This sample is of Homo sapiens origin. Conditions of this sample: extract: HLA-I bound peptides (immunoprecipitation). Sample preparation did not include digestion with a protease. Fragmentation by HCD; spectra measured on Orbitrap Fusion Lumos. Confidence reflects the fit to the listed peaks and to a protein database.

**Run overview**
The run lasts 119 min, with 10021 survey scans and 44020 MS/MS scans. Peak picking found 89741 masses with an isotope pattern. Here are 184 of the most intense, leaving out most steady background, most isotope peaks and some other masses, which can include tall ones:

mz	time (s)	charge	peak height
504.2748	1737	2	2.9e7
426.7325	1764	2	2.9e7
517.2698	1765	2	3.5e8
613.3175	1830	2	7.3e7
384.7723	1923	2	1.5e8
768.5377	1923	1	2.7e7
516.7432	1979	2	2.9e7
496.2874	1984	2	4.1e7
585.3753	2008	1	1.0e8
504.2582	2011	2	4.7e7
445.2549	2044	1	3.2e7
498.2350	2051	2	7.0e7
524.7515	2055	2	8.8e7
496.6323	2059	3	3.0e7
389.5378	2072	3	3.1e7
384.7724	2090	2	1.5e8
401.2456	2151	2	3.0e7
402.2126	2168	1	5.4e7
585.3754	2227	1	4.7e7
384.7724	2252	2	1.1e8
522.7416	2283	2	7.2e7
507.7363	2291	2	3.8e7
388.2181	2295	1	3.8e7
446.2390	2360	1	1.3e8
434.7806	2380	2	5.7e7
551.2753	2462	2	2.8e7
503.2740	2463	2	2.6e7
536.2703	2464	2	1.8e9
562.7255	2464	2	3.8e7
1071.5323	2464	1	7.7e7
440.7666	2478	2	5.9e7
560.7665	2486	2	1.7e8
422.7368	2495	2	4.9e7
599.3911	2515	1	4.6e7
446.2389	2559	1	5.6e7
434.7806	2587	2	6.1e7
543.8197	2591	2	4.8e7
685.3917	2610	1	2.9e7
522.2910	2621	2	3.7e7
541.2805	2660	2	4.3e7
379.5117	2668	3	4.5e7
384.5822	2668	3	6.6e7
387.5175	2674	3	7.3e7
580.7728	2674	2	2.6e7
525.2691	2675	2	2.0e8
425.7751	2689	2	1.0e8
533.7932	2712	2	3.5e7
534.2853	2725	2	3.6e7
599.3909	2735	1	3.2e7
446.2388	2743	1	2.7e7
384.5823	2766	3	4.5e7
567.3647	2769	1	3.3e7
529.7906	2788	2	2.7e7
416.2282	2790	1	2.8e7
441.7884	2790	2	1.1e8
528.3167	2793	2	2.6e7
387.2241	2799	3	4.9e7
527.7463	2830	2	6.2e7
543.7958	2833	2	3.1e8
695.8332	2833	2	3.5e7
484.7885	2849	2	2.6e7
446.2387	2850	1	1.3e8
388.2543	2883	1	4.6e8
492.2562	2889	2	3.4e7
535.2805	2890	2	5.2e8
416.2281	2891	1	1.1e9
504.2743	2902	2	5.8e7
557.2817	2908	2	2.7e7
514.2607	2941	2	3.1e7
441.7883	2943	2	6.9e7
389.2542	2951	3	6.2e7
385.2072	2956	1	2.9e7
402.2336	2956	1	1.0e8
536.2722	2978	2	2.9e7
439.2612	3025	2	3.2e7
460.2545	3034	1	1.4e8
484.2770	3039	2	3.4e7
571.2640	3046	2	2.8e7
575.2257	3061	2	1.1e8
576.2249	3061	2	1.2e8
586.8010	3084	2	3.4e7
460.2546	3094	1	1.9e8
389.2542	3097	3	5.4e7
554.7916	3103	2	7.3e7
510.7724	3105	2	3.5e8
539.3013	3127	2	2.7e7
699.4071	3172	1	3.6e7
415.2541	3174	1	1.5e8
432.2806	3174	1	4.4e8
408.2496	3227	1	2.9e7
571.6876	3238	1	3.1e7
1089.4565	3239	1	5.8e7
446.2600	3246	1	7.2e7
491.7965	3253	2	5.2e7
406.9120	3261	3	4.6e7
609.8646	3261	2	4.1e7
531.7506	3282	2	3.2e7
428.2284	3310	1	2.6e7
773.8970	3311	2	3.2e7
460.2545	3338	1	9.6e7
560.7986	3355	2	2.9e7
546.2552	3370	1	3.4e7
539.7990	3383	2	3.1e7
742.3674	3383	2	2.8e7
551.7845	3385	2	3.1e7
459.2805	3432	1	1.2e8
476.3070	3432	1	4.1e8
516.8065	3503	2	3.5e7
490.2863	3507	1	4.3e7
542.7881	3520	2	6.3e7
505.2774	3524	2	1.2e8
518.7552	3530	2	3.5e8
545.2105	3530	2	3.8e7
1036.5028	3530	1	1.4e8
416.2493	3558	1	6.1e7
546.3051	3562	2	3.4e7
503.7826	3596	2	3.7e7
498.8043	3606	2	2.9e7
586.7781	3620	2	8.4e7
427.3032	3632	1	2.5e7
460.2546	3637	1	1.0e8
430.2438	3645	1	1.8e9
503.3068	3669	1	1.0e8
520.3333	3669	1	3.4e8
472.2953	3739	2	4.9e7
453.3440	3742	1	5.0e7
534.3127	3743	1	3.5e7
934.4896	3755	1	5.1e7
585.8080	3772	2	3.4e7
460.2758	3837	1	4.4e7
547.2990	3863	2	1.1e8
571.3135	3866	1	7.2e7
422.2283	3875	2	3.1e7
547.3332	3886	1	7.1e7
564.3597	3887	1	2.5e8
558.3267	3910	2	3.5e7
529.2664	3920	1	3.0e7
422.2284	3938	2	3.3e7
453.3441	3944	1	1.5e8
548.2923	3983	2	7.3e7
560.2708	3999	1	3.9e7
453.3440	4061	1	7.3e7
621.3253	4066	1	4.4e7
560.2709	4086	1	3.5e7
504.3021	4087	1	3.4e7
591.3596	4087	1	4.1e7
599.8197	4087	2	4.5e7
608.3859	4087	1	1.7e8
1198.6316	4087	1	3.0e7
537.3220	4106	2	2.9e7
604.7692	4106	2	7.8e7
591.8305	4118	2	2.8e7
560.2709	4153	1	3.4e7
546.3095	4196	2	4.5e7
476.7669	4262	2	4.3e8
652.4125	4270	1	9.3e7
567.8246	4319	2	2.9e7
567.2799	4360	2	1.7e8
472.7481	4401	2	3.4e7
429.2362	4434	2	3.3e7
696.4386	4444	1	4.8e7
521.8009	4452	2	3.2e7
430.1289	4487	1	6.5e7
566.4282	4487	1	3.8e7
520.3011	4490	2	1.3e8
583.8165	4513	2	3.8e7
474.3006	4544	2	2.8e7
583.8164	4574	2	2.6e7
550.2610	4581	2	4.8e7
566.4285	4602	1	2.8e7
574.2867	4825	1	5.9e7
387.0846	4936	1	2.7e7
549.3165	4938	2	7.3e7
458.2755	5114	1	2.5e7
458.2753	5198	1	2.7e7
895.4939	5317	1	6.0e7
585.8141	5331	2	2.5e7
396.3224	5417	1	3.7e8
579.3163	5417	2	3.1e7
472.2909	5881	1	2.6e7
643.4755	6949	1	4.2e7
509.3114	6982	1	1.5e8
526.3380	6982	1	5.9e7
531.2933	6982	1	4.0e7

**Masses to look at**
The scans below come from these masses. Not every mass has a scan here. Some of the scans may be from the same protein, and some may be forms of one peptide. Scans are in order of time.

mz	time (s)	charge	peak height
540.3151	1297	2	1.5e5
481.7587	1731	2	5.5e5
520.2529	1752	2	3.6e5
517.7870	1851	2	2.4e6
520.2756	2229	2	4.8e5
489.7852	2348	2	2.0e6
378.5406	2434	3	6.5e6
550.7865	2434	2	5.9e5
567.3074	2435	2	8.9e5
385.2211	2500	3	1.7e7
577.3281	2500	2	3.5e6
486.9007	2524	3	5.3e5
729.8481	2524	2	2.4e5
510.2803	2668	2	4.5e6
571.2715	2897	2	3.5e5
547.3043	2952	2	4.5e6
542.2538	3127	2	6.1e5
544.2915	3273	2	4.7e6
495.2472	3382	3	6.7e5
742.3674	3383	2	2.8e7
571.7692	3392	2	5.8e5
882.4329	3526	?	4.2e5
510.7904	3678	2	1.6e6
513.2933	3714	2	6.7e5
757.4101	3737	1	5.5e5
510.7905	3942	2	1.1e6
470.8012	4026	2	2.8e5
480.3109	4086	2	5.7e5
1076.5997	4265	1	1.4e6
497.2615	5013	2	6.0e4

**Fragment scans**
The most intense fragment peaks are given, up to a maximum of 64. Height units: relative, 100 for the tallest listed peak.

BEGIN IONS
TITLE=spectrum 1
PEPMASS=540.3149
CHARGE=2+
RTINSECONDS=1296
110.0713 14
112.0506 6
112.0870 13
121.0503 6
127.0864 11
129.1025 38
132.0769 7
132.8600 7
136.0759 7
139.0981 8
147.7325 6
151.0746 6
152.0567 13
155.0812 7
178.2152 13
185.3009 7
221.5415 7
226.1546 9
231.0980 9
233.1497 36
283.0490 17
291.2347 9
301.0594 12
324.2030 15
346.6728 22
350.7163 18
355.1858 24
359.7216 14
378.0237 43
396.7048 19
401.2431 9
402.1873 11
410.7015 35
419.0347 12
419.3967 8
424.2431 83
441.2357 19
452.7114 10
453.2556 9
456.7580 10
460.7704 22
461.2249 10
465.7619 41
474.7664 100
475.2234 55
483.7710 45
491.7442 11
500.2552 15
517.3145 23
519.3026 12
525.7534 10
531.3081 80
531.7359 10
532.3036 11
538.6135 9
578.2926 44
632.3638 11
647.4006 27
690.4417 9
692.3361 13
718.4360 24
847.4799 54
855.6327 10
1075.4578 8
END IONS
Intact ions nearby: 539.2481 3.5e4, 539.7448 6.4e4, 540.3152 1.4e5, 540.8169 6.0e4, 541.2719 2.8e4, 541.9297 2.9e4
Marked peaks: 233.1497 y2 +TL; 632.3638 y6; 519.3026 b4; 647.4006 b5 +K; 324.2030 b5²⁺; 718.4360 b6 +A; 359.7216 b6²⁺; 847.4799 b7 +E; 424.2431 b7²⁺; 474.7664 b8²⁺ +T; 453.2556 y8-H2O²⁺; 350.7163 b6-H2O²⁺; 465.7619 b8-H2O²⁺; 690.4417 a6; 531.3081 p-H2O²⁺; 231.0980 ET internal; 112.0870 Imm-R-NH3; 136.0759 Imm-Y
Call: RKYAKAETL (very high)

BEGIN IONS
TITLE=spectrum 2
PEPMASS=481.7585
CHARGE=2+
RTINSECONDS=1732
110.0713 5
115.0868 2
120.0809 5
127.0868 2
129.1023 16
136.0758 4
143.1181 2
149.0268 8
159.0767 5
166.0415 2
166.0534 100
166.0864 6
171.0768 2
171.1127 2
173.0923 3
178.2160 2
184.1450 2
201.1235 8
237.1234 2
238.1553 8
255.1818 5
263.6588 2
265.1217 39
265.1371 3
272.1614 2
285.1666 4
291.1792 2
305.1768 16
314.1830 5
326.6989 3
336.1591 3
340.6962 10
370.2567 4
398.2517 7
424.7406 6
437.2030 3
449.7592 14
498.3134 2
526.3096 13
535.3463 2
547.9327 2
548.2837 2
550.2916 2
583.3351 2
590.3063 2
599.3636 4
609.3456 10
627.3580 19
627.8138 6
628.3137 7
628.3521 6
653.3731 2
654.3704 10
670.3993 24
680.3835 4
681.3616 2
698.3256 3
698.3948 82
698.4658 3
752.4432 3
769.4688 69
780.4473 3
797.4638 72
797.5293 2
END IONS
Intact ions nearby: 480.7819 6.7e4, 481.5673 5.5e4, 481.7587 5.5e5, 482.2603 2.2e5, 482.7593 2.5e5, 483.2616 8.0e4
Marked peaks: 166.0534 y1 +M(ox); 265.1217 y2 +V; 336.1591 y3 +A; 437.2030 y4 +T; 285.1666 b2 +RQ; 398.2517 b3 +I; 526.3096 b4 +Q; 263.6588 b4²⁺; 627.3580 b5 +T; 314.1830 b5²⁺; 698.3948 b6 +A; 797.4638 b7 +V; 201.1235 y2-CH4SO; 272.1614 y3-CH4SO; 609.3456 b5-H2O; 305.1768 b5-H2O²⁺; 680.3835 b6-H2O; 681.3616 b6-NH3; 340.6962 b6-H2O²⁺; 370.2567 a3; 498.3134 a4; 599.3636 a5; 670.3993 a6; 769.4688 a7; 449.7592 p-CH4SO²⁺; 143.1181 AV-CO internal; 171.1127 AV internal; 173.0923 TA internal
Call: RQIQTAVM(ox) (very high)

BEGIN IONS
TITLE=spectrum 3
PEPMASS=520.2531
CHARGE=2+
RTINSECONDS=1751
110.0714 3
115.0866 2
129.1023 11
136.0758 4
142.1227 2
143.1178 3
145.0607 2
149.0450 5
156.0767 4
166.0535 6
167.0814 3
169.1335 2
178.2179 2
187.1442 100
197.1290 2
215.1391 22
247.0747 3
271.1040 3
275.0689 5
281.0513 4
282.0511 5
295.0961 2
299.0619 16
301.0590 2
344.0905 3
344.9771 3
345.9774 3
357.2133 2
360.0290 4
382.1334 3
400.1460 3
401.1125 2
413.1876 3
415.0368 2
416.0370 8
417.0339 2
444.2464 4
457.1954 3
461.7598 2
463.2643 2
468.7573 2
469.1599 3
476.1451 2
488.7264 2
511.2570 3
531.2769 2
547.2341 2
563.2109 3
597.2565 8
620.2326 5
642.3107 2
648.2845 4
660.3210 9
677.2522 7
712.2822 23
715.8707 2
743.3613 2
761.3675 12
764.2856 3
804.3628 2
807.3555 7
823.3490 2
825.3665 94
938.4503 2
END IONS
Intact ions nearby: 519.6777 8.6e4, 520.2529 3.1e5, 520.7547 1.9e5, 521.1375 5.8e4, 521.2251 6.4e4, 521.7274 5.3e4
Marked peaks: 166.0535 y1 +M(ox); 295.0961 y2 +E; 469.1599 y4 +SS; 597.2565 y5 +K; 712.2822 y6 +D; 825.3665 y7 +I; 413.1876 y7²⁺; 938.4503 y8 +I; 215.1391 b2 +TI; 648.2845 y6-CH4SO; 761.3675 y7-CH4SO; 807.3555 y7-H2O; 197.1290 b2-H2O; 187.1442 a2; 357.2133 IDK internal; 444.2464 IDKS internal
Call: TIIDKSSEM(ox) (very high)

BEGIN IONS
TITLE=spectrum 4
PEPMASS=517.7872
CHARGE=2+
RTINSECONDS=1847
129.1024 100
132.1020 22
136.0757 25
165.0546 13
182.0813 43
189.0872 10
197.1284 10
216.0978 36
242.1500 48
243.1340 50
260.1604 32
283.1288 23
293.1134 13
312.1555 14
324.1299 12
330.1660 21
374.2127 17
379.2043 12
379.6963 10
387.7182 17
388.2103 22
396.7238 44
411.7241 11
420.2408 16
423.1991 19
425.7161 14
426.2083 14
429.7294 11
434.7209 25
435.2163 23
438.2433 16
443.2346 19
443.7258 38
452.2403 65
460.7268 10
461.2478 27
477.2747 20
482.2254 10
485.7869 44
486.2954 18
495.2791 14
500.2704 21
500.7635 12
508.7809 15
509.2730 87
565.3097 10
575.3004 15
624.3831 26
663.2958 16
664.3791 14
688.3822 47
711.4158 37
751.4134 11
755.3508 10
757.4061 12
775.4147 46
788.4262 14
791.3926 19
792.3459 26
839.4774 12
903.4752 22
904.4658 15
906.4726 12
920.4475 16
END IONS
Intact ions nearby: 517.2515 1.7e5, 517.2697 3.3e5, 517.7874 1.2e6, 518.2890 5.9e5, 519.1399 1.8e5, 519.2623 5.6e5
Marked peaks: 132.1020 y1 +L; 260.1604 y2 +Q; 906.4726 y8; 575.3004 b5; 688.3822 b6 +L; 775.4147 b7 +S; 388.2103 b7²⁺; 903.4752 b8 +Q; 452.2403 b8²⁺; 242.1500 y2-H2O; 243.1340 y2-NH3; 330.1660 y3-NH3; 624.3831 b6-CH4SO; 711.4158 b7-CH4SO; 757.4061 b7-H2O; 379.2043 b7-H2O²⁺; 379.6963 b7-NH3²⁺; 839.4774 b8-CH4SO; 443.2346 b8-H2O²⁺; 443.7258 b8-NH3²⁺; 485.7869 p-CH4SO²⁺; 508.7809 p-H2O²⁺; 509.2730 p-NH3²⁺
Call: KKM(ox)GNLSQL (very high)
Probably co-isolated: IKADHVSTY, charge 2, m/z 517.27; its peaks: 182.0813 y1; 283.1288 y2; 565.3097 b5; 664.3791 b6; 751.4134 b7; 920.4475 y8

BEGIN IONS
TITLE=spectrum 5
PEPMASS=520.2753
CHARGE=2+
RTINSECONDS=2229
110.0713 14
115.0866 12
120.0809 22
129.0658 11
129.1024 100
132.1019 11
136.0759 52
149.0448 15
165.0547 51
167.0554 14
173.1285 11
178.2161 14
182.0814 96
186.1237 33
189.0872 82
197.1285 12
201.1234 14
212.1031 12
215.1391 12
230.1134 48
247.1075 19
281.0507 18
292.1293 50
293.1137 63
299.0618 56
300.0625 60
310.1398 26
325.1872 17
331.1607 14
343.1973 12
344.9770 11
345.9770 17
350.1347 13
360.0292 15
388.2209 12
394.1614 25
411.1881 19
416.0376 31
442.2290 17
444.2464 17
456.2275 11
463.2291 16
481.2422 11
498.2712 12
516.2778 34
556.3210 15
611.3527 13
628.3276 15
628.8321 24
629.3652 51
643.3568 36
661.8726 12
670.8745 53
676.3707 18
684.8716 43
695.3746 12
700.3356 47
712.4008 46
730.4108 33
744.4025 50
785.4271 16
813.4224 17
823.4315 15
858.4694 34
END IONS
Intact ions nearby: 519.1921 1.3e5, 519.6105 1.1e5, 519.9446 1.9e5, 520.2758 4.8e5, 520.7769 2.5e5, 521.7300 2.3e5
Marked peaks: 182.0814 y1 +Y; 310.1398 y2 +Q; 411.1881 y3 +T; 186.1237 b2 +GK; 388.2209 b4 +TT; 516.2778 b5 +Q; 629.3652 b6 +L; 730.4108 b7 +T; 858.4694 b8 +Q; 292.1293 y2-H2O; 293.1137 y2-NH3; 394.1614 y3-NH3; 498.2712 b5-H2O; 611.3527 b6-H2O; 712.4008 b7-H2O; 325.1872 TQL-H2O internal; 331.1607 TTQ internal; 343.1973 TQL internal; 444.2464 TTQL internal; 136.0759 Imm-Y
Call: GKTTQLTQY (moderate); GKTTQITQY (very low)
Mass alone cannot separate the I and L versions.

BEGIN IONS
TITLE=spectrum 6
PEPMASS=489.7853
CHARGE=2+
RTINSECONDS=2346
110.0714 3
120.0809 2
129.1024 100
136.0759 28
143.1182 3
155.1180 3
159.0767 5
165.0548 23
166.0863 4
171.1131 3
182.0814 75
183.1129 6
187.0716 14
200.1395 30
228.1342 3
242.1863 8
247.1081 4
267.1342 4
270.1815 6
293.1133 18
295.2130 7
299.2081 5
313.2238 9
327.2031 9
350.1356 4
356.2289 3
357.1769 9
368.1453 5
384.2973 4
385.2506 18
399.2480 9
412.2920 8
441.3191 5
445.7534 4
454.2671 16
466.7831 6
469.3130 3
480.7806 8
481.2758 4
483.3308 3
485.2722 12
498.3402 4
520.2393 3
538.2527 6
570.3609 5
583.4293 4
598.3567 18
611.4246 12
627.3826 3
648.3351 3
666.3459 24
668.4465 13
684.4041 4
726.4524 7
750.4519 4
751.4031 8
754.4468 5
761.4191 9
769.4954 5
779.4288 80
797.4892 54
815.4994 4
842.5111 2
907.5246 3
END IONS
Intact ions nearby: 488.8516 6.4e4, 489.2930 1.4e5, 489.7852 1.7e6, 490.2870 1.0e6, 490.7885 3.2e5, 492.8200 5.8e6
Marked peaks: 182.0814 y1 +Y; 368.1453 y3 +GE; 538.2527 y5 +GI; 666.3459 y6 +K; 779.4288 y7 +L; 907.5246 y8 +K; 454.2671 y8²⁺; 200.1395 b2 +AK; 313.2238 b3 +L; 441.3191 b4 +K; 498.3402 b5 +G; 611.4246 b6 +I; 668.4465 b7 +G; 797.4892 b8 +E; 399.2480 b8²⁺; 293.1133 y2-H2O; 350.1356 y3-H2O; 520.2393 y5-H2O; 648.3351 y6-H2O; 761.4191 y7-H2O; 445.7534 y8-NH3²⁺; 183.1129 b2-NH3; 295.2130 b3-H2O; 583.4293 a6; 769.4954 a8; 480.7806 p-H2O²⁺; 481.2758 p-NH3²⁺; 143.1182 GI-CO internal; 159.0767 GE-CO internal; 171.1131 GI internal; 187.0716 GE internal; 228.1342 GIG internal; 242.1863 KL internal; 299.2081 LKG internal; 356.2289 KGIG internal; 357.1769 GIGE internal; 412.2920 LKGI internal; 136.0759 Imm-Y
Call: AKLKGIGEY (very high)

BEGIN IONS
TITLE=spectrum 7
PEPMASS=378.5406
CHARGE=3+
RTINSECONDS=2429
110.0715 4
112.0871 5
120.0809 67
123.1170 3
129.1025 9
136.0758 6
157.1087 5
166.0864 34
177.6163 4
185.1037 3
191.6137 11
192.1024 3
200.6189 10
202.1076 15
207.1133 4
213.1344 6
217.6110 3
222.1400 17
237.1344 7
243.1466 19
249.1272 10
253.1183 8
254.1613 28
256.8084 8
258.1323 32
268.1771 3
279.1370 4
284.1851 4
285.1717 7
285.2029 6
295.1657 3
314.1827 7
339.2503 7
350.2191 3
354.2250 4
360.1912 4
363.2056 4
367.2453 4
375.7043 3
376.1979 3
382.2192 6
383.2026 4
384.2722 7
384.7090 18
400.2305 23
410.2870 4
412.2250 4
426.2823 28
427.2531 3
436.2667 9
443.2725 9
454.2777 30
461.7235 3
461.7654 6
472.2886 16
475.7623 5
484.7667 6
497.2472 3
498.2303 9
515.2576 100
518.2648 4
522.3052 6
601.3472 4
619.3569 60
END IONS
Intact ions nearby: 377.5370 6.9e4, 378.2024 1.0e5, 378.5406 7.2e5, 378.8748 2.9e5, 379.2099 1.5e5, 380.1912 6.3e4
Marked peaks: 166.0864 y1 +F; 253.1183 y2 +S; 522.3052 y4 +RL; 619.3569 y5 +P; 285.2029 b2 +RK; 400.2305 b3 +D; 200.6189 b3²⁺; 515.2576 b4 +D; 258.1323 b4²⁺; 384.7090 b6²⁺ +PR; 484.7667 b8²⁺ +LS; 601.3472 y5-H2O; 268.1771 b2-NH3; 382.2192 b3-H2O; 383.2026 b3-NH3; 191.6137 b3-H2O²⁺; 497.2472 b4-H2O; 498.2303 b4-NH3; 249.1272 b4-H2O²⁺; 375.7043 b6-H2O²⁺; 376.1979 b6-NH3²⁺; 475.7623 b8-H2O²⁺; 254.1613 PR internal; 367.2453 PRL internal; 454.2777 PRLS internal; 112.0871 Imm-R-NH3; 120.0809 Imm-F
Call: RKDDPRLSF (very high)

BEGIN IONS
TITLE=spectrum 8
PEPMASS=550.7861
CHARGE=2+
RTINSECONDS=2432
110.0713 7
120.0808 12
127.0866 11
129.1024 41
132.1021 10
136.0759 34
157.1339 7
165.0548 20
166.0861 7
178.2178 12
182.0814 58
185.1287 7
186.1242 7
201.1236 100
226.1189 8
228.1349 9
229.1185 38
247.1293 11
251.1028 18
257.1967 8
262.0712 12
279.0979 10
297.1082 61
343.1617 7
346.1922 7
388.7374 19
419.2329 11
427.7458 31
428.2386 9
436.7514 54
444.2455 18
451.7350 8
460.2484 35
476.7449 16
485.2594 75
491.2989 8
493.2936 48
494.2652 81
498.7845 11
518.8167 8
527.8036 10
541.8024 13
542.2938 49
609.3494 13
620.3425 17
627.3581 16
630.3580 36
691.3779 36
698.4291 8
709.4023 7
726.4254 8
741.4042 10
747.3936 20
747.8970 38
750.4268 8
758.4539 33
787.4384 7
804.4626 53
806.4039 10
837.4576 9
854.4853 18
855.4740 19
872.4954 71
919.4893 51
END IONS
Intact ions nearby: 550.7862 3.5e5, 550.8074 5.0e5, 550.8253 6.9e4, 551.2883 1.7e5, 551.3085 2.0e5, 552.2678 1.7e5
Marked peaks: 182.0814 y1 +Y; 297.1082 y2 +D; 257.1967 b2 +KK; 491.2989 b4 +YA; 620.3425 b5 +E; 691.3779 b6 +A; 346.1922 b6²⁺; 804.4626 b7 +L; 919.4893 b8 +D; 460.2484 b8²⁺; 279.0979 y2-H2O; 787.4384 b7-NH3; 451.7350 b8-NH3²⁺; 136.0759 Imm-Y
Call: KKYAEALDY (very high)
Probably co-isolated: DLNKRVQDL, charge 2, m/z 550.81; its peaks: 132.1021 y1; 229.1185 b2; 247.1293 y2; 343.1617 b3; 627.3581 b5; 630.3580 y5; 726.4254 b6; 758.4539 y6; 854.4853 b7; 872.4954 y7

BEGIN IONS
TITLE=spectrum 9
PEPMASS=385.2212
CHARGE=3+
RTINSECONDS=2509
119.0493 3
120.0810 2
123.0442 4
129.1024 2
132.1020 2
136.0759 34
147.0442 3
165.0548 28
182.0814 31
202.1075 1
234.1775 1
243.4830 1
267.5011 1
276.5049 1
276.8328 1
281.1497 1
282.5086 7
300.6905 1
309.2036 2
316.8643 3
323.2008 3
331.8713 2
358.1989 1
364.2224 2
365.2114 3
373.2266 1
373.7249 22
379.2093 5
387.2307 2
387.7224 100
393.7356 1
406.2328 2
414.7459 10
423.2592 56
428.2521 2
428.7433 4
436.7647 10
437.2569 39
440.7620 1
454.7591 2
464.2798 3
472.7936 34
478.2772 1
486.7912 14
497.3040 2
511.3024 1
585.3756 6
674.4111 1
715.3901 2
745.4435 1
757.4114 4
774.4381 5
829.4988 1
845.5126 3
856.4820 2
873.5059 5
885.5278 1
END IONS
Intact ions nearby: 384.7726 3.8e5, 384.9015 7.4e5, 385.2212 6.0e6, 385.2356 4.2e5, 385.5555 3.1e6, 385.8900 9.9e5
Marked peaks: 182.0814 y1 +Y; 281.1497 y2 +V; 323.2008 b5²⁺; 774.4381 b6 +E; 387.7224 b6²⁺; 873.5059 b7 +V; 437.2569 b7²⁺; 486.7912 b8²⁺ +V; 757.4114 b6-NH3; 379.2093 b6-NH3²⁺; 856.4820 b7-NH3; 428.2521 b7-H2O²⁺; 428.7433 b7-NH3²⁺; 478.2772 b8-NH3²⁺; 845.5126 a7; 120.0810 Imm-F; 136.0759 Imm-Y
Call: RKRGFEVVY (very high)

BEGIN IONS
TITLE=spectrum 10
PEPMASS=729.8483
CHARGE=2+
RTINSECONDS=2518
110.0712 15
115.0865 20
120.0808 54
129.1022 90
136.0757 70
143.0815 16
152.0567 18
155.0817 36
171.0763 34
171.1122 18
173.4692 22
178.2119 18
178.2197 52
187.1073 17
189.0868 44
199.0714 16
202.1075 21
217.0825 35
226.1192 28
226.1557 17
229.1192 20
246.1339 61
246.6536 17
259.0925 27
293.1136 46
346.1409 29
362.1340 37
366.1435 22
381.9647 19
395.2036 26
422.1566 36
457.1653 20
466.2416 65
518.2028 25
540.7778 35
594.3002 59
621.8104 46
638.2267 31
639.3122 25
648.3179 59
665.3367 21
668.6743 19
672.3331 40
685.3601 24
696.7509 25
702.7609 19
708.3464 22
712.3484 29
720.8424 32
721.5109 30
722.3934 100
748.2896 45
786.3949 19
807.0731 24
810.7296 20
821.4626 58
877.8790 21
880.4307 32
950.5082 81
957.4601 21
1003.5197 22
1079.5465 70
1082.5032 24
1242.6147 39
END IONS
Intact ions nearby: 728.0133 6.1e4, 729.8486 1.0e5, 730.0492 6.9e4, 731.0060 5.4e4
Marked peaks: 395.2036 y3 +GRY; 466.2416 y4 +A; 594.3002 y5 +Q; 722.3934 y6 +K; 821.4626 y7 +V; 950.5082 y8 +E; 1079.5465 y9 +E; 1242.6147 y10 +Y; 621.8104 y10²⁺; 672.3331 y11²⁺ +T; 217.0825 b2 +DT; 638.2267 b5 +YEE; 639.3122 b11²⁺; 199.0714 b2-H2O; 362.1340 b3-H2O; 189.0868 a2; 720.8424 p-H2O²⁺; 229.1192 EV internal; 259.0925 EE internal; 293.1136 YE internal; 422.1566 YEE internal; 136.0757 Imm-Y
Call: DTYEEVKQAGRY (very high)

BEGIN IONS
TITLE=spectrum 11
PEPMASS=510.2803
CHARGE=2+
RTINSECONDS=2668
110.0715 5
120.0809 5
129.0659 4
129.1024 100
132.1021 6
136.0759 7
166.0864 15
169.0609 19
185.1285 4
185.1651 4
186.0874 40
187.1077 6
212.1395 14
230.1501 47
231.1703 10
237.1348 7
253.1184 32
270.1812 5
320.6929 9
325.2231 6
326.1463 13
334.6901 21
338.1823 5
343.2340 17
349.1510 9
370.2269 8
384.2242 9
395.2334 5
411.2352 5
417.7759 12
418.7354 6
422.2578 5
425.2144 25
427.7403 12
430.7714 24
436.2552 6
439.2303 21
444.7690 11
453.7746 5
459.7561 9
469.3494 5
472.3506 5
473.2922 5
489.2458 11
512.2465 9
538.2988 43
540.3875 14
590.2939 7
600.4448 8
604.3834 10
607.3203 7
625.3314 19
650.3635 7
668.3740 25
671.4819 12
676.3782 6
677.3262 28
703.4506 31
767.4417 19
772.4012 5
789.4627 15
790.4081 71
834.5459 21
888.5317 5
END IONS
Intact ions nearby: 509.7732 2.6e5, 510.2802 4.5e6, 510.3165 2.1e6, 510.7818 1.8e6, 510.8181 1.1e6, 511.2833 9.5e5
Marked peaks: 166.0864 y1 +F; 253.1184 y2 +S; 489.2458 y4 +HV; 590.2939 y5 +T; 677.3262 y6 +S; 790.4081 y7 +I; 459.7561 y8²⁺ +K; 230.1501 b2 +TK; 343.2340 b3 +I; 668.3740 b6 +STH; 334.6901 b6²⁺; 767.4417 b7 +V; 384.2242 b7²⁺; 427.7403 b8²⁺ +S; 772.4012 y7-H2O; 212.1395 b2-H2O; 325.2231 b3-H2O; 650.3635 b6-H2O; 418.7354 b8-H2O²⁺; 326.1463 STH internal; 338.1823 THV internal; 425.2144 STHV internal; 439.2303 ISTH internal; 110.0715 Imm-H; 120.0809 Imm-F
Call: TKISTHVSF (very high)
Probably co-isolated: GQYAKKLVL, charge 2, m/z 510.32; its peaks: 132.1021 y1; 186.0874 b2; 231.1703 y2; 349.1510 b3; 472.3506 y4; 600.4448 y5; 671.4819 y6; 676.3782 b6; 789.4627 b7; 834.5459 y7; 888.5317 b8

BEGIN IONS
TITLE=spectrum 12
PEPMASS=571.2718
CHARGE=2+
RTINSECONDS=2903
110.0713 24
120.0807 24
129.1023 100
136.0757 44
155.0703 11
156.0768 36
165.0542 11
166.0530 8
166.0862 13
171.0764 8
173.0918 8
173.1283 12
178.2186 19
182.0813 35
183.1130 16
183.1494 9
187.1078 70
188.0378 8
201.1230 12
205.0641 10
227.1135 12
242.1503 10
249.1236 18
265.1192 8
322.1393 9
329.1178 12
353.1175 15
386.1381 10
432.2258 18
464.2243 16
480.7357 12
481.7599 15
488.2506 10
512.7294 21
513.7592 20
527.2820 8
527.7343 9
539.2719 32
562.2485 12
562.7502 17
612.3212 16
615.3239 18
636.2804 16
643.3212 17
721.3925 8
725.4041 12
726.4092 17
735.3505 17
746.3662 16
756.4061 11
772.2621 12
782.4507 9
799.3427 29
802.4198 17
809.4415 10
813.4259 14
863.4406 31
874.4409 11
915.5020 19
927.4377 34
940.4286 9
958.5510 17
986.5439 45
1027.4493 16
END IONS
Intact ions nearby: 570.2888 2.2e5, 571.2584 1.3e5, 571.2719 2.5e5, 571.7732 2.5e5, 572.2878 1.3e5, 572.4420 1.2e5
Marked peaks: 182.0813 y1 +Y; 329.1178 y2 +M(ox); 386.1381 y3 +G; 636.2804 y5 +HL; 799.3427 y6 +Y; 927.4377 y7 +K; 464.2243 y7²⁺; 513.7592 y8²⁺ +V; 643.3212 b5; 756.4061 b6 +L; 813.4259 b7 +G; 480.7357 b8²⁺ +M(ox); 265.1192 y2-CH4SO; 322.1393 y3-CH4SO; 735.3505 y6-CH4SO; 863.4406 y7-CH4SO; 432.2258 y7-CH4SO²⁺; 481.7599 y8-CH4SO²⁺; 488.2506 b4-H2O; 187.1078 a2; 615.3239 a5; 539.2719 p-CH4SO²⁺; 110.0713 Imm-H; 136.0757 Imm-Y
Call: DVKYHLGM(ox)Y (very high)

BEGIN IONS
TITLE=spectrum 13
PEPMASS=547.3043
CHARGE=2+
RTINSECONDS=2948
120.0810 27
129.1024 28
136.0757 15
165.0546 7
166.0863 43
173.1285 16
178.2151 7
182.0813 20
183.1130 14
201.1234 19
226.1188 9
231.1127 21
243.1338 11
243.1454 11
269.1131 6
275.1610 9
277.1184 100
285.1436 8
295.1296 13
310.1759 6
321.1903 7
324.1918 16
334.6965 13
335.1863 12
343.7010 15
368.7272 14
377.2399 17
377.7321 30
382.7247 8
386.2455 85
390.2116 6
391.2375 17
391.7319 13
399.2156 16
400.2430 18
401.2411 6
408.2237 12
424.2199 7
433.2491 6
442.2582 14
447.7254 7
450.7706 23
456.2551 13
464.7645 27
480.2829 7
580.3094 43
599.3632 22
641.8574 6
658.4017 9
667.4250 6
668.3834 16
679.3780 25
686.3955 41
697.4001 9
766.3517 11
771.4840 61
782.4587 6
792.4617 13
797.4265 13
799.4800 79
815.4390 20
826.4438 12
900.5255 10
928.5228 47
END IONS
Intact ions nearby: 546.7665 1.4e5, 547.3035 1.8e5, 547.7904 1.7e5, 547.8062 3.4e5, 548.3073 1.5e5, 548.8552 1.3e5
Marked peaks: 166.0863 y1 +F; 295.1296 y2 +E; 599.3632 b5; 686.3955 b6 +S; 343.7010 b6²⁺; 799.4800 b7 +I; 400.2430 b7²⁺; 928.5228 b8 +E; 464.7645 b8²⁺; 277.1184 y2-H2O; 668.3834 b6-H2O; 334.6965 b6-H2O²⁺; 335.1863 b6-NH3²⁺; 782.4587 b7-NH3; 391.2375 b7-H2O²⁺; 391.7319 b7-NH3²⁺; 456.2551 b8-NH3²⁺; 658.4017 a6; 771.4840 a7; 900.5255 a8; 173.1285 SL-CO internal; 183.1130 SL-H2O internal; 201.1234 SL internal; 243.1338 IE internal; 120.0810 Imm-F
Call: RKSLNSIEF (moderate)

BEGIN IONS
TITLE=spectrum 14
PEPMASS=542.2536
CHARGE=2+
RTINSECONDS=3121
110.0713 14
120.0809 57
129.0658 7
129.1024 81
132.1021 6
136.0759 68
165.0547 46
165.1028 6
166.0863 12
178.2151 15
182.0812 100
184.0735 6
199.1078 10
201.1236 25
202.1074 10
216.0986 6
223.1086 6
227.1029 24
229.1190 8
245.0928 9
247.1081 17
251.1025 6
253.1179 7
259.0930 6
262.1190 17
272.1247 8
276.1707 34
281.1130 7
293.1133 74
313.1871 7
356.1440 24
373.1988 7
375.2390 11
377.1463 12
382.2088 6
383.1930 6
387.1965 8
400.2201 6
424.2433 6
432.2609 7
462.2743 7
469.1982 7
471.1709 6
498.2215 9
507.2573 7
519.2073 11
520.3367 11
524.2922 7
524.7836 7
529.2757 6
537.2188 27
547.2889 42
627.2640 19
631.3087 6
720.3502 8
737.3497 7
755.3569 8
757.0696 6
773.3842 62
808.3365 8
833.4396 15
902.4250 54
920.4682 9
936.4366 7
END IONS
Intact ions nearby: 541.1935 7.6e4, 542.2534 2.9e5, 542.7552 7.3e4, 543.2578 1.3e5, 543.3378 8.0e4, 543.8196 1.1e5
Marked peaks: 182.0812 y1 +Y; 537.2188 y4 +PEE; 808.3365 y7 +VGD; 936.4366 y8 +K; 276.1707 b2 +FK; 375.2390 b3 +V; 432.2609 b4 +G; 547.2889 b5 +D; 773.3842 b7 +PE; 387.1965 b7²⁺; 902.4250 b8 +E; 293.1133 y2-H2O; 519.2073 y4-H2O; 529.2757 b5-H2O; 199.1078 PE-CO internal; 227.1029 PE internal; 259.0930 EE internal; 272.1247 VGD internal; 356.1440 PEE internal; 400.2201 KVGD internal; 471.1709 DPEE internal; 120.0809 Imm-F; 136.0759 Imm-Y
Call: FKVGDPEEY (very high)

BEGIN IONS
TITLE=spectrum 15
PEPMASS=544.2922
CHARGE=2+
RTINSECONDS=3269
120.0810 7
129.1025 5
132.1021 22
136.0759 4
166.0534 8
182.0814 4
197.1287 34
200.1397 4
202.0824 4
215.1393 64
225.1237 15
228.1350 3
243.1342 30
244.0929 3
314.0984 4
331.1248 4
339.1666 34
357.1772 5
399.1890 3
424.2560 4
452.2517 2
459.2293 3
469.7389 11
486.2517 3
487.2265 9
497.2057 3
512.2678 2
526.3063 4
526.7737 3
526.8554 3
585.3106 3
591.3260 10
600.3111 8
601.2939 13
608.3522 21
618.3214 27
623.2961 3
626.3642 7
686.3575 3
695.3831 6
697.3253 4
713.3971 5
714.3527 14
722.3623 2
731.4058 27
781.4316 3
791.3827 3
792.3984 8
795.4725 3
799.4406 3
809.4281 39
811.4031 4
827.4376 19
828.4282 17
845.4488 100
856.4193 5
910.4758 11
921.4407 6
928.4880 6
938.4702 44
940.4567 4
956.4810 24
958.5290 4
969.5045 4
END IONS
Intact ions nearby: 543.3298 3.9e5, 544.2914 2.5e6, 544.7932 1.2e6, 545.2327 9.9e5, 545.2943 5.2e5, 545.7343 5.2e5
Marked peaks: 132.1021 y1 +L; 618.3214 y5; 731.4058 y6 +L; 845.4488 y7 +N; 958.5290 y8 +L; 243.1342 b2 +EL; 357.1772 b3 +N; 626.3642 b5 +LR; 713.3971 b6 +S; 827.4376 b7 +N; 956.4810 b8 +E; 600.3111 y5-H2O; 601.2939 y5-NH3; 828.4282 y7-NH3; 225.1237 b2-H2O; 339.1666 b3-H2O; 452.2517 b4-H2O; 608.3522 b5-H2O; 695.3831 b6-H2O; 809.4281 b7-H2O; 938.4702 b8-H2O; 469.7389 b8-H2O²⁺; 215.1393 a2; 799.4406 a7; 928.4880 a8; 200.1397 LN-CO internal; 202.0824 SN internal; 228.1350 LN internal; 244.0929 NE internal; 331.1248 SNE internal; 487.2265 RSNE internal
Call: ELNLRSNEL (very high)

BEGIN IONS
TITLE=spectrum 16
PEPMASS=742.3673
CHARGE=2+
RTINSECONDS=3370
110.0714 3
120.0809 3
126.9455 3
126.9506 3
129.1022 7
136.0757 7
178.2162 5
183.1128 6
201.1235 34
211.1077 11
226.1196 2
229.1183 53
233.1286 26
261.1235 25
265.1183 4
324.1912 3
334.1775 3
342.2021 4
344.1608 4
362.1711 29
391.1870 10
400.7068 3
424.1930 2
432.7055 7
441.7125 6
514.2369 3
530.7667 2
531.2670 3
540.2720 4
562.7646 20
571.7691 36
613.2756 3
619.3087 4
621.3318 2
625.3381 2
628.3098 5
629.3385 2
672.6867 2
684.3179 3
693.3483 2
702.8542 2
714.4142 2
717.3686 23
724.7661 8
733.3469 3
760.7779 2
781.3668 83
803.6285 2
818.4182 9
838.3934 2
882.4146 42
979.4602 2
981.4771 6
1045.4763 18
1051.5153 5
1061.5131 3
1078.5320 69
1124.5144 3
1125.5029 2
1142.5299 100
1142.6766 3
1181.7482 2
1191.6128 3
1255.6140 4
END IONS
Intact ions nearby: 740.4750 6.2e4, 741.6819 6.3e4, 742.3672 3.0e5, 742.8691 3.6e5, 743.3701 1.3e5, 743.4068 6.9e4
Marked peaks: 613.2756 y4; 684.3179 y5 +A; 781.3668 y6 +P; 391.1870 y6²⁺; 882.4146 y7 +T; 441.7125 y7²⁺; 1045.4763 y8 +Y; 1142.5299 y9 +P; 571.7691 y9²⁺; 1255.6140 y10 +I; 628.3098 y10²⁺; 229.1183 b2 +EV; 342.2021 b3 +I; 717.3686 y6-CH4SO; 818.4182 y7-CH4SO; 432.7055 y7-H2O²⁺; 981.4771 y8-CH4SO; 514.2369 y8-H2O²⁺; 1078.5320 y9-CH4SO; 1124.5144 y9-H2O; 1125.5029 y9-NH3; 562.7646 y9-H2O²⁺; 1191.6128 y10-CH4SO; 619.3087 y10-H2O²⁺; 211.1077 b2-H2O; 324.1912 b3-H2O; 201.1235 a2; 233.1286 PY-CO internal; 261.1235 PY internal; 265.1183 YT internal; 344.1608 PYT-H2O internal; 362.1711 PYT internal; 136.0757 Imm-Y
Call: EVIPYTPAM(ox)QRY (very high)

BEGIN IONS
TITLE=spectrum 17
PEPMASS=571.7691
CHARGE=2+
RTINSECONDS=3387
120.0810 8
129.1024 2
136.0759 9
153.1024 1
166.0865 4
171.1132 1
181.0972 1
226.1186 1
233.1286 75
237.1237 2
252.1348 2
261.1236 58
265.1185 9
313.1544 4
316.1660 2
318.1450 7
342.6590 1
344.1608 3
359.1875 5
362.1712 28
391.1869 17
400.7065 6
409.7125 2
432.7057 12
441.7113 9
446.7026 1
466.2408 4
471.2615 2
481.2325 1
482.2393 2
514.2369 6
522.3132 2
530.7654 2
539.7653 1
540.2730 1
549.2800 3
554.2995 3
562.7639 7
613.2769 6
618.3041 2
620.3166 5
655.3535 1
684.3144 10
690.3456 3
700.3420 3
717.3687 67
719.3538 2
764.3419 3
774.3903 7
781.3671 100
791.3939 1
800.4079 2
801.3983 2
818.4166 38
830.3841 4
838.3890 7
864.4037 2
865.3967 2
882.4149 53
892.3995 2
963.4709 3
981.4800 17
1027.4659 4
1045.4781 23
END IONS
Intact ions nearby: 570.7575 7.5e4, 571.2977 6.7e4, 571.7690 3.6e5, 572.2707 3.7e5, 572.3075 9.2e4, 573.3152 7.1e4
Compared with scan 16, this peptide measures about 341.20 Da lighter. Shared peaks include scan 16's y4, y5, y6, y6²⁺, y7, y7²⁺ and y8.
Marked peaks: 466.2408 y3 +QRY; 613.2769 y4 +M(ox); 684.3144 y5 +A; 342.6590 y5²⁺; 781.3671 y6 +P; 391.1869 y6²⁺; 882.4149 y7 +T; 441.7113 y7²⁺; 1045.4781 y8 +Y; 261.1236 b2 +PY; 362.1712 b3 +T; 481.2325 b8²⁺; 549.2800 y4-CH4SO; 620.3166 y5-CH4SO; 717.3687 y6-CH4SO; 764.3419 y6-NH3; 359.1875 y6-CH4SO²⁺; 818.4166 y7-CH4SO; 864.4037 y7-H2O; 409.7125 y7-CH4SO²⁺; 432.7057 y7-H2O²⁺; 981.4800 y8-CH4SO; 1027.4659 y8-H2O; 514.2369 y8-H2O²⁺; 344.1608 b3-H2O; 233.1286 a2; 562.7639 p-H2O²⁺; 237.1237 YT-CO internal; 265.1185 YT internal; 136.0759 Imm-Y
Call: PYTPAM(ox)QRY (very high)

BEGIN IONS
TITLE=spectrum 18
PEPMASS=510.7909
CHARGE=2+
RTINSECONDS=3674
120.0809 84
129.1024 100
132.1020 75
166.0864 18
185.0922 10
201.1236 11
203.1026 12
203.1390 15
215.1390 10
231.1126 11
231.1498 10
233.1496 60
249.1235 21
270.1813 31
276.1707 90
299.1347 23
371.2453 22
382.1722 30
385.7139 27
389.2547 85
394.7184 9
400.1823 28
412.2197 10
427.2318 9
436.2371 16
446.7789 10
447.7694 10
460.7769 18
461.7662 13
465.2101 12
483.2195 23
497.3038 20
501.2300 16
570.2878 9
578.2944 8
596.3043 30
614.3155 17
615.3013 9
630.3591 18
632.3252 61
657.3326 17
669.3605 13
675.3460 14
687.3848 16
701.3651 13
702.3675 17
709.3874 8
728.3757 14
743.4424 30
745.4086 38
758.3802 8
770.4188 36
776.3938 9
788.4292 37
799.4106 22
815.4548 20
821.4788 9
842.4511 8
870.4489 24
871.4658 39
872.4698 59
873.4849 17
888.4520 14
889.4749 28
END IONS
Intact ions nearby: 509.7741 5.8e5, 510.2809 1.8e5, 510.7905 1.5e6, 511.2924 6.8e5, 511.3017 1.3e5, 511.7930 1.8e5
Marked peaks: 132.1020 y1 +L; 233.1496 y2 +T; 632.3252 y6; 745.4086 y7 +I; 276.1707 b2 +FK; 389.2547 b3 +I; 687.3848 b6 +PSN; 788.4292 b7 +T; 394.7184 b7²⁺; 889.4749 b8 +T; 215.1390 y2-H2O; 614.3155 y6-H2O; 615.3013 y6-NH3; 728.3757 y7-NH3; 371.2453 b3-H2O; 770.4188 b7-H2O; 385.7139 b7-H2O²⁺; 871.4658 b8-H2O; 436.2371 b8-H2O²⁺; 185.0922 PS internal; 203.1026 TT internal; 299.1347 PSN internal; 400.1823 PSNT internal; 412.2197 IPSN internal; 501.2300 PSNTT internal; 120.0809 Imm-F
Call: FKIPSNTTL (very high)

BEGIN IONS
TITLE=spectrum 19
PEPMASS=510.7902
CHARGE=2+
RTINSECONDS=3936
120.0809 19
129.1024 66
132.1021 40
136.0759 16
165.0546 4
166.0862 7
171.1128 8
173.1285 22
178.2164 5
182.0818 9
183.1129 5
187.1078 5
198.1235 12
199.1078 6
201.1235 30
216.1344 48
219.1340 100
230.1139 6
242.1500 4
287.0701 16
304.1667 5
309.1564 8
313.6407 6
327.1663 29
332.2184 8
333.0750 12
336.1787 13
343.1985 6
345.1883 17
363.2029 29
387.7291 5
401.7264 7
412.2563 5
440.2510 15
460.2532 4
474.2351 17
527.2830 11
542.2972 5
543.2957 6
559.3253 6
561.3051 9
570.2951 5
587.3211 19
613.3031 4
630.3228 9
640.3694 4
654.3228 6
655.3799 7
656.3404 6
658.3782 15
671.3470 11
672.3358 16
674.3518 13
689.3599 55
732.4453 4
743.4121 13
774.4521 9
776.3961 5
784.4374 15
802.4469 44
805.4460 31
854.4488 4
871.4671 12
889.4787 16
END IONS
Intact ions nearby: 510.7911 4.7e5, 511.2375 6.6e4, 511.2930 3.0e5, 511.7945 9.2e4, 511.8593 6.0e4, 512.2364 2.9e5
Marked peaks: 132.1021 y1 +L; 219.1340 y2 +S; 332.2184 y3 +I; 658.3782 y6 +PTQ; 805.4460 y7 +F; 216.1344 b2 +SK; 363.2029 b3 +F; 460.2532 b4 +P; 561.3051 b5 +T; 689.3599 b6 +Q; 345.1883 b6²⁺; 802.4469 b7 +I; 401.7264 b7²⁺; 889.4787 b8 +S; 201.1235 y2-H2O; 640.3694 y6-H2O; 198.1235 b2-H2O; 199.1078 b2-NH3; 543.2957 b5-H2O; 671.3470 b6-H2O; 672.3358 b6-NH3; 336.1787 b6-H2O²⁺; 784.4374 b7-H2O; 871.4671 b8-H2O; 774.4521 a7; 230.1139 TQ internal; 242.1500 QI internal; 309.1564 PTQ-H2O internal; 327.1663 PTQ internal; 343.1985 TQI internal; 440.2510 PTQI internal; 474.2351 FPTQ internal; 527.2830 PTQIS internal; 120.0809 Imm-F
Call: SKFPTQISL (very high)

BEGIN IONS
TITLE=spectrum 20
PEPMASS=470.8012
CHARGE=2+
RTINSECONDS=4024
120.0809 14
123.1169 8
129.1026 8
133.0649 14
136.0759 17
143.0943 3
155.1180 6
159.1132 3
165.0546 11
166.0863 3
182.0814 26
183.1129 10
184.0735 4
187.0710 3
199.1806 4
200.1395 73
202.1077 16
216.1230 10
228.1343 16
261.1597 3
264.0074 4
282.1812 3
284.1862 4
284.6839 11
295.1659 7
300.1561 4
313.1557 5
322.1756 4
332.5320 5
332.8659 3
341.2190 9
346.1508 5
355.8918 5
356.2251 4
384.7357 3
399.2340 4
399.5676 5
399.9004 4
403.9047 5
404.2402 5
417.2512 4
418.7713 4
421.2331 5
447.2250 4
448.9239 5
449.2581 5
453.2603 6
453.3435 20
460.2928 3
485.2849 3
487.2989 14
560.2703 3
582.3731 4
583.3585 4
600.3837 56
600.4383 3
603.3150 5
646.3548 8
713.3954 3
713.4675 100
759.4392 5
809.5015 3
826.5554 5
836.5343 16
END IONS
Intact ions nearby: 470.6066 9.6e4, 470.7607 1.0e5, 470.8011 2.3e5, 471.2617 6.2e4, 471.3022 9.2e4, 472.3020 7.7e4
Marked peaks: 487.2989 y4; 600.3837 y5 +L; 713.4675 y6 +L; 826.5554 y7 +L; 228.1343 b2 +NL; 341.2190 b3 +L; 809.5015 b7; 583.3585 y5-NH3; 200.1395 a2
Call: NLLLRAQL (high)

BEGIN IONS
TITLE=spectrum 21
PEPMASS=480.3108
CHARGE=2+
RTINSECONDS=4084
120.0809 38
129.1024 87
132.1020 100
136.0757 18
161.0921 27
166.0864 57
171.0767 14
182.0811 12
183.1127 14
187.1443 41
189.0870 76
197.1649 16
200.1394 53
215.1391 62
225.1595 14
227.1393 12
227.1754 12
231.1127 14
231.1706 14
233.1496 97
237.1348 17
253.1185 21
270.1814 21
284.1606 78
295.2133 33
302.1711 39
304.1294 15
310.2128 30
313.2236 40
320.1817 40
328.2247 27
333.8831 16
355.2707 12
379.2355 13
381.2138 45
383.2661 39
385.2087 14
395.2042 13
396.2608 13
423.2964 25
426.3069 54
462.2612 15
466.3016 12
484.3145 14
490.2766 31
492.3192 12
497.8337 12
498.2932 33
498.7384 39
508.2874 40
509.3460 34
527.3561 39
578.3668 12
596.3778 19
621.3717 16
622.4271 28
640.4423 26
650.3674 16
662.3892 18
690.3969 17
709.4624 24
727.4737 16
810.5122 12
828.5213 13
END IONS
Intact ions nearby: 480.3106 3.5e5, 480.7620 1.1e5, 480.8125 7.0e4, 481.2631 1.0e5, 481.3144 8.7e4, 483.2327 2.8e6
Marked peaks: 132.1020 y1 +L; 233.1496 y2 +T; 320.1817 y3 +S; 200.1394 b2 +AK; 313.2236 b3 +I; 426.3069 b4 +L; 527.3561 b5 +T; 640.4423 b6 +I; 727.4737 b7 +S; 828.5213 b8 +T; 215.1391 y2-H2O; 302.1711 y3-H2O; 183.1127 b2-NH3; 295.2133 b3-H2O; 509.3460 b5-H2O; 622.4271 b6-H2O; 709.4624 b7-H2O; 810.5122 b8-H2O; 310.2128 ILT-H2O internal; 328.2247 ILT internal; 355.2707 KIL internal
Call: AKILTISTL (very high)

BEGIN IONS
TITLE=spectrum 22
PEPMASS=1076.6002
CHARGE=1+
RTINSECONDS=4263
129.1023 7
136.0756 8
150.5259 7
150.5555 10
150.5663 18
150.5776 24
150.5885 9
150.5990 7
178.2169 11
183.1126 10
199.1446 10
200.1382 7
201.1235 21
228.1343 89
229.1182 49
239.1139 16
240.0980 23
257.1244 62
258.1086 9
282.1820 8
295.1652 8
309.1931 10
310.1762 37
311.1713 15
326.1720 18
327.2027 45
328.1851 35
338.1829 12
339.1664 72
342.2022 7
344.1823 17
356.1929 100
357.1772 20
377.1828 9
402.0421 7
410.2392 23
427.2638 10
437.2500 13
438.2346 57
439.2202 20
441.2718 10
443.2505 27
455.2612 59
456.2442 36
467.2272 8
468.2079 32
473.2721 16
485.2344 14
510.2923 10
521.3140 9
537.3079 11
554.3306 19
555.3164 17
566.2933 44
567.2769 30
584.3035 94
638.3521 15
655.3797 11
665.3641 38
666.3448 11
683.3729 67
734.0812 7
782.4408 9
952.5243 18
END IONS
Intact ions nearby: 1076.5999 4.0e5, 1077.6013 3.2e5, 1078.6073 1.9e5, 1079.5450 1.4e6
Marked peaks: 295.1652 y2 +LY; 229.1182 b2 +EV; 328.1851 b3 +V; 456.2442 b4 +Q; 584.3035 b5 +Q; 683.3729 b6 +V; 782.4408 b7 +V; 438.2346 b4-H2O; 439.2202 b4-NH3; 566.2933 b5-H2O; 567.2769 b5-NH3; 665.3641 b6-H2O; 666.3448 b6-NH3; 201.1235 a2; 655.3797 a6; 327.2027 VVQ internal; 356.1929 VQQ internal; 455.2612 VVQQ internal; 136.0756 Imm-Y
Call: EVVQQVVLY (high)

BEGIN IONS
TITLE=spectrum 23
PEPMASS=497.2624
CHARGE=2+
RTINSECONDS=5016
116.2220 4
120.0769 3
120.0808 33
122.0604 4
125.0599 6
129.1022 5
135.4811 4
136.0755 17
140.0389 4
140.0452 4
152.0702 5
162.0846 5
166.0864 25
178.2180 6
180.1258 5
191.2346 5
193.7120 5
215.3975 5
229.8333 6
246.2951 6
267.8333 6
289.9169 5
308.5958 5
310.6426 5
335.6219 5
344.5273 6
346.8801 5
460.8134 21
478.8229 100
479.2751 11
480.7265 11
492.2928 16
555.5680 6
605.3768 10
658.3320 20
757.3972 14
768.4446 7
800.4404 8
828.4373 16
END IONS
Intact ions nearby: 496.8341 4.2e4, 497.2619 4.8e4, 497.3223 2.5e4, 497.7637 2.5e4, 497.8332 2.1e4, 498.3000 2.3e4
Marked peaks: 166.0864 y1 +F; 492.2928 y4 +RVA; 605.3768 y5 +L; 768.4446 y6 +Y; 658.3320 b5; 757.3972 b6 +V; 828.4373 b7 +A; 800.4404 a7; 120.0808 Imm-F; 136.0755 Imm-Y
Call: (pyro)-QNYLRVAF (very high)

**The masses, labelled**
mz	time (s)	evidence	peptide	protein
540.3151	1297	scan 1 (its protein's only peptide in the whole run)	RKYAKAETL	SEH1L (rests on one peptide)
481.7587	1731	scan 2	RQIQTAVM(ox)	QKI
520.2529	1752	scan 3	TIIDKSSEM(ox)	OGDHL
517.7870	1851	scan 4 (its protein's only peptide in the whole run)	KKM(ox)GNLSQL	NCOA4 (rests on one peptide)
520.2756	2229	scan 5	GKTTQLTQY (I or L uncertain)	DHX38 (or a close relative)
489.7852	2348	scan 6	AKLKGIGEY	DHX38
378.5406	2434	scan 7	RKDDPRLSF	PRKDC
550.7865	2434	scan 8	KKYAEALDY	CDC16
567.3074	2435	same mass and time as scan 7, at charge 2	RKDDPRLSF	PRKDC
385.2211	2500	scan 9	RKRGFEVVY	HSP90AB1
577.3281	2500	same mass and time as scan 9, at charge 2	RKRGFEVVY	HSP90AB1
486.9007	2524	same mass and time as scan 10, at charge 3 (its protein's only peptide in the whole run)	DTYEEVKQAGRY	PCYT2 (rests on one peptide)
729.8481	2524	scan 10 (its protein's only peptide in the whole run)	DTYEEVKQAGRY	PCYT2 (rests on one peptide)
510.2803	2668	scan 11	TKISTHVSF	USP33
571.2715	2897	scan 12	DVKYHLGM(ox)Y	OGDHL (or a close relative)
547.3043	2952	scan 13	RKSLNSIEF (uncertain)	PRKDC, if the peptide is right
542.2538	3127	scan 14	FKVGDPEEY	RIN2
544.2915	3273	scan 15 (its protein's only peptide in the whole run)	ELNLRSNEL	RNH1 (rests on one peptide)
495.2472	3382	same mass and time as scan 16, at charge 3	EVIPYTPAM(ox)QRY	HMOX1
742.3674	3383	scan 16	EVIPYTPAM(ox)QRY	HMOX1
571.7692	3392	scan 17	PYTPAM(ox)QRY	HMOX1
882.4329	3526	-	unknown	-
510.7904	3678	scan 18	FKIPSNTTL	USP33
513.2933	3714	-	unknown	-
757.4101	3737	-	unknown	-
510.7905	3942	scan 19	SKFPTQISL	TRIM24
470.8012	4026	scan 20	NLLLRAQL	USF1
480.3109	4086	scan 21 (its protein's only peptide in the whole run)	AKILTISTL	UGT3A1 (rests on one peptide)
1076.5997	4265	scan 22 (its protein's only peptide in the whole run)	EVVQQVVLY	FERRY3 (rests on one peptide)
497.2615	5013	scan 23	(pyro)-QNYLRVAF	RIN2

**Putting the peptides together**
- Scans 3 and 12: 2 peptides of 2-oxoglutarate dehydrogenase-like, mitochondrial (OGDHL, Q9ULD0). These scans cover residues 279-287 and 333-341 of its 1010 residues. 1 of the peptides could also come from a close relative.
- Scans 5 and 6: 2 peptides of Pre-mRNA-splicing factor ATP-dependent RNA helicase PRP16 (DHX38, Q92620). These scans cover residues 560-568 and 1082-1090 of its 1227 residues. 1 of the peptides could also come from a close relative.
- Scans 11 and 18: 2 peptides of Ubiquitin carboxyl-terminal hydrolase 33 (USP33, Q8TEY7). These scans cover residues 150-158 and 627-635 of its 942 residues.
- Scans 14 and 23: 2 peptides of Ras and Rab interactor 2 (RIN2, Q8WYP3). These scans cover residues 788-795 and 826-834 of its 895 residues.
- Scans 16 and 17: 2 peptides of Heme oxygenase 1 (HMOX1, P09601). These scans cover residues 103-114 of its 288 residues.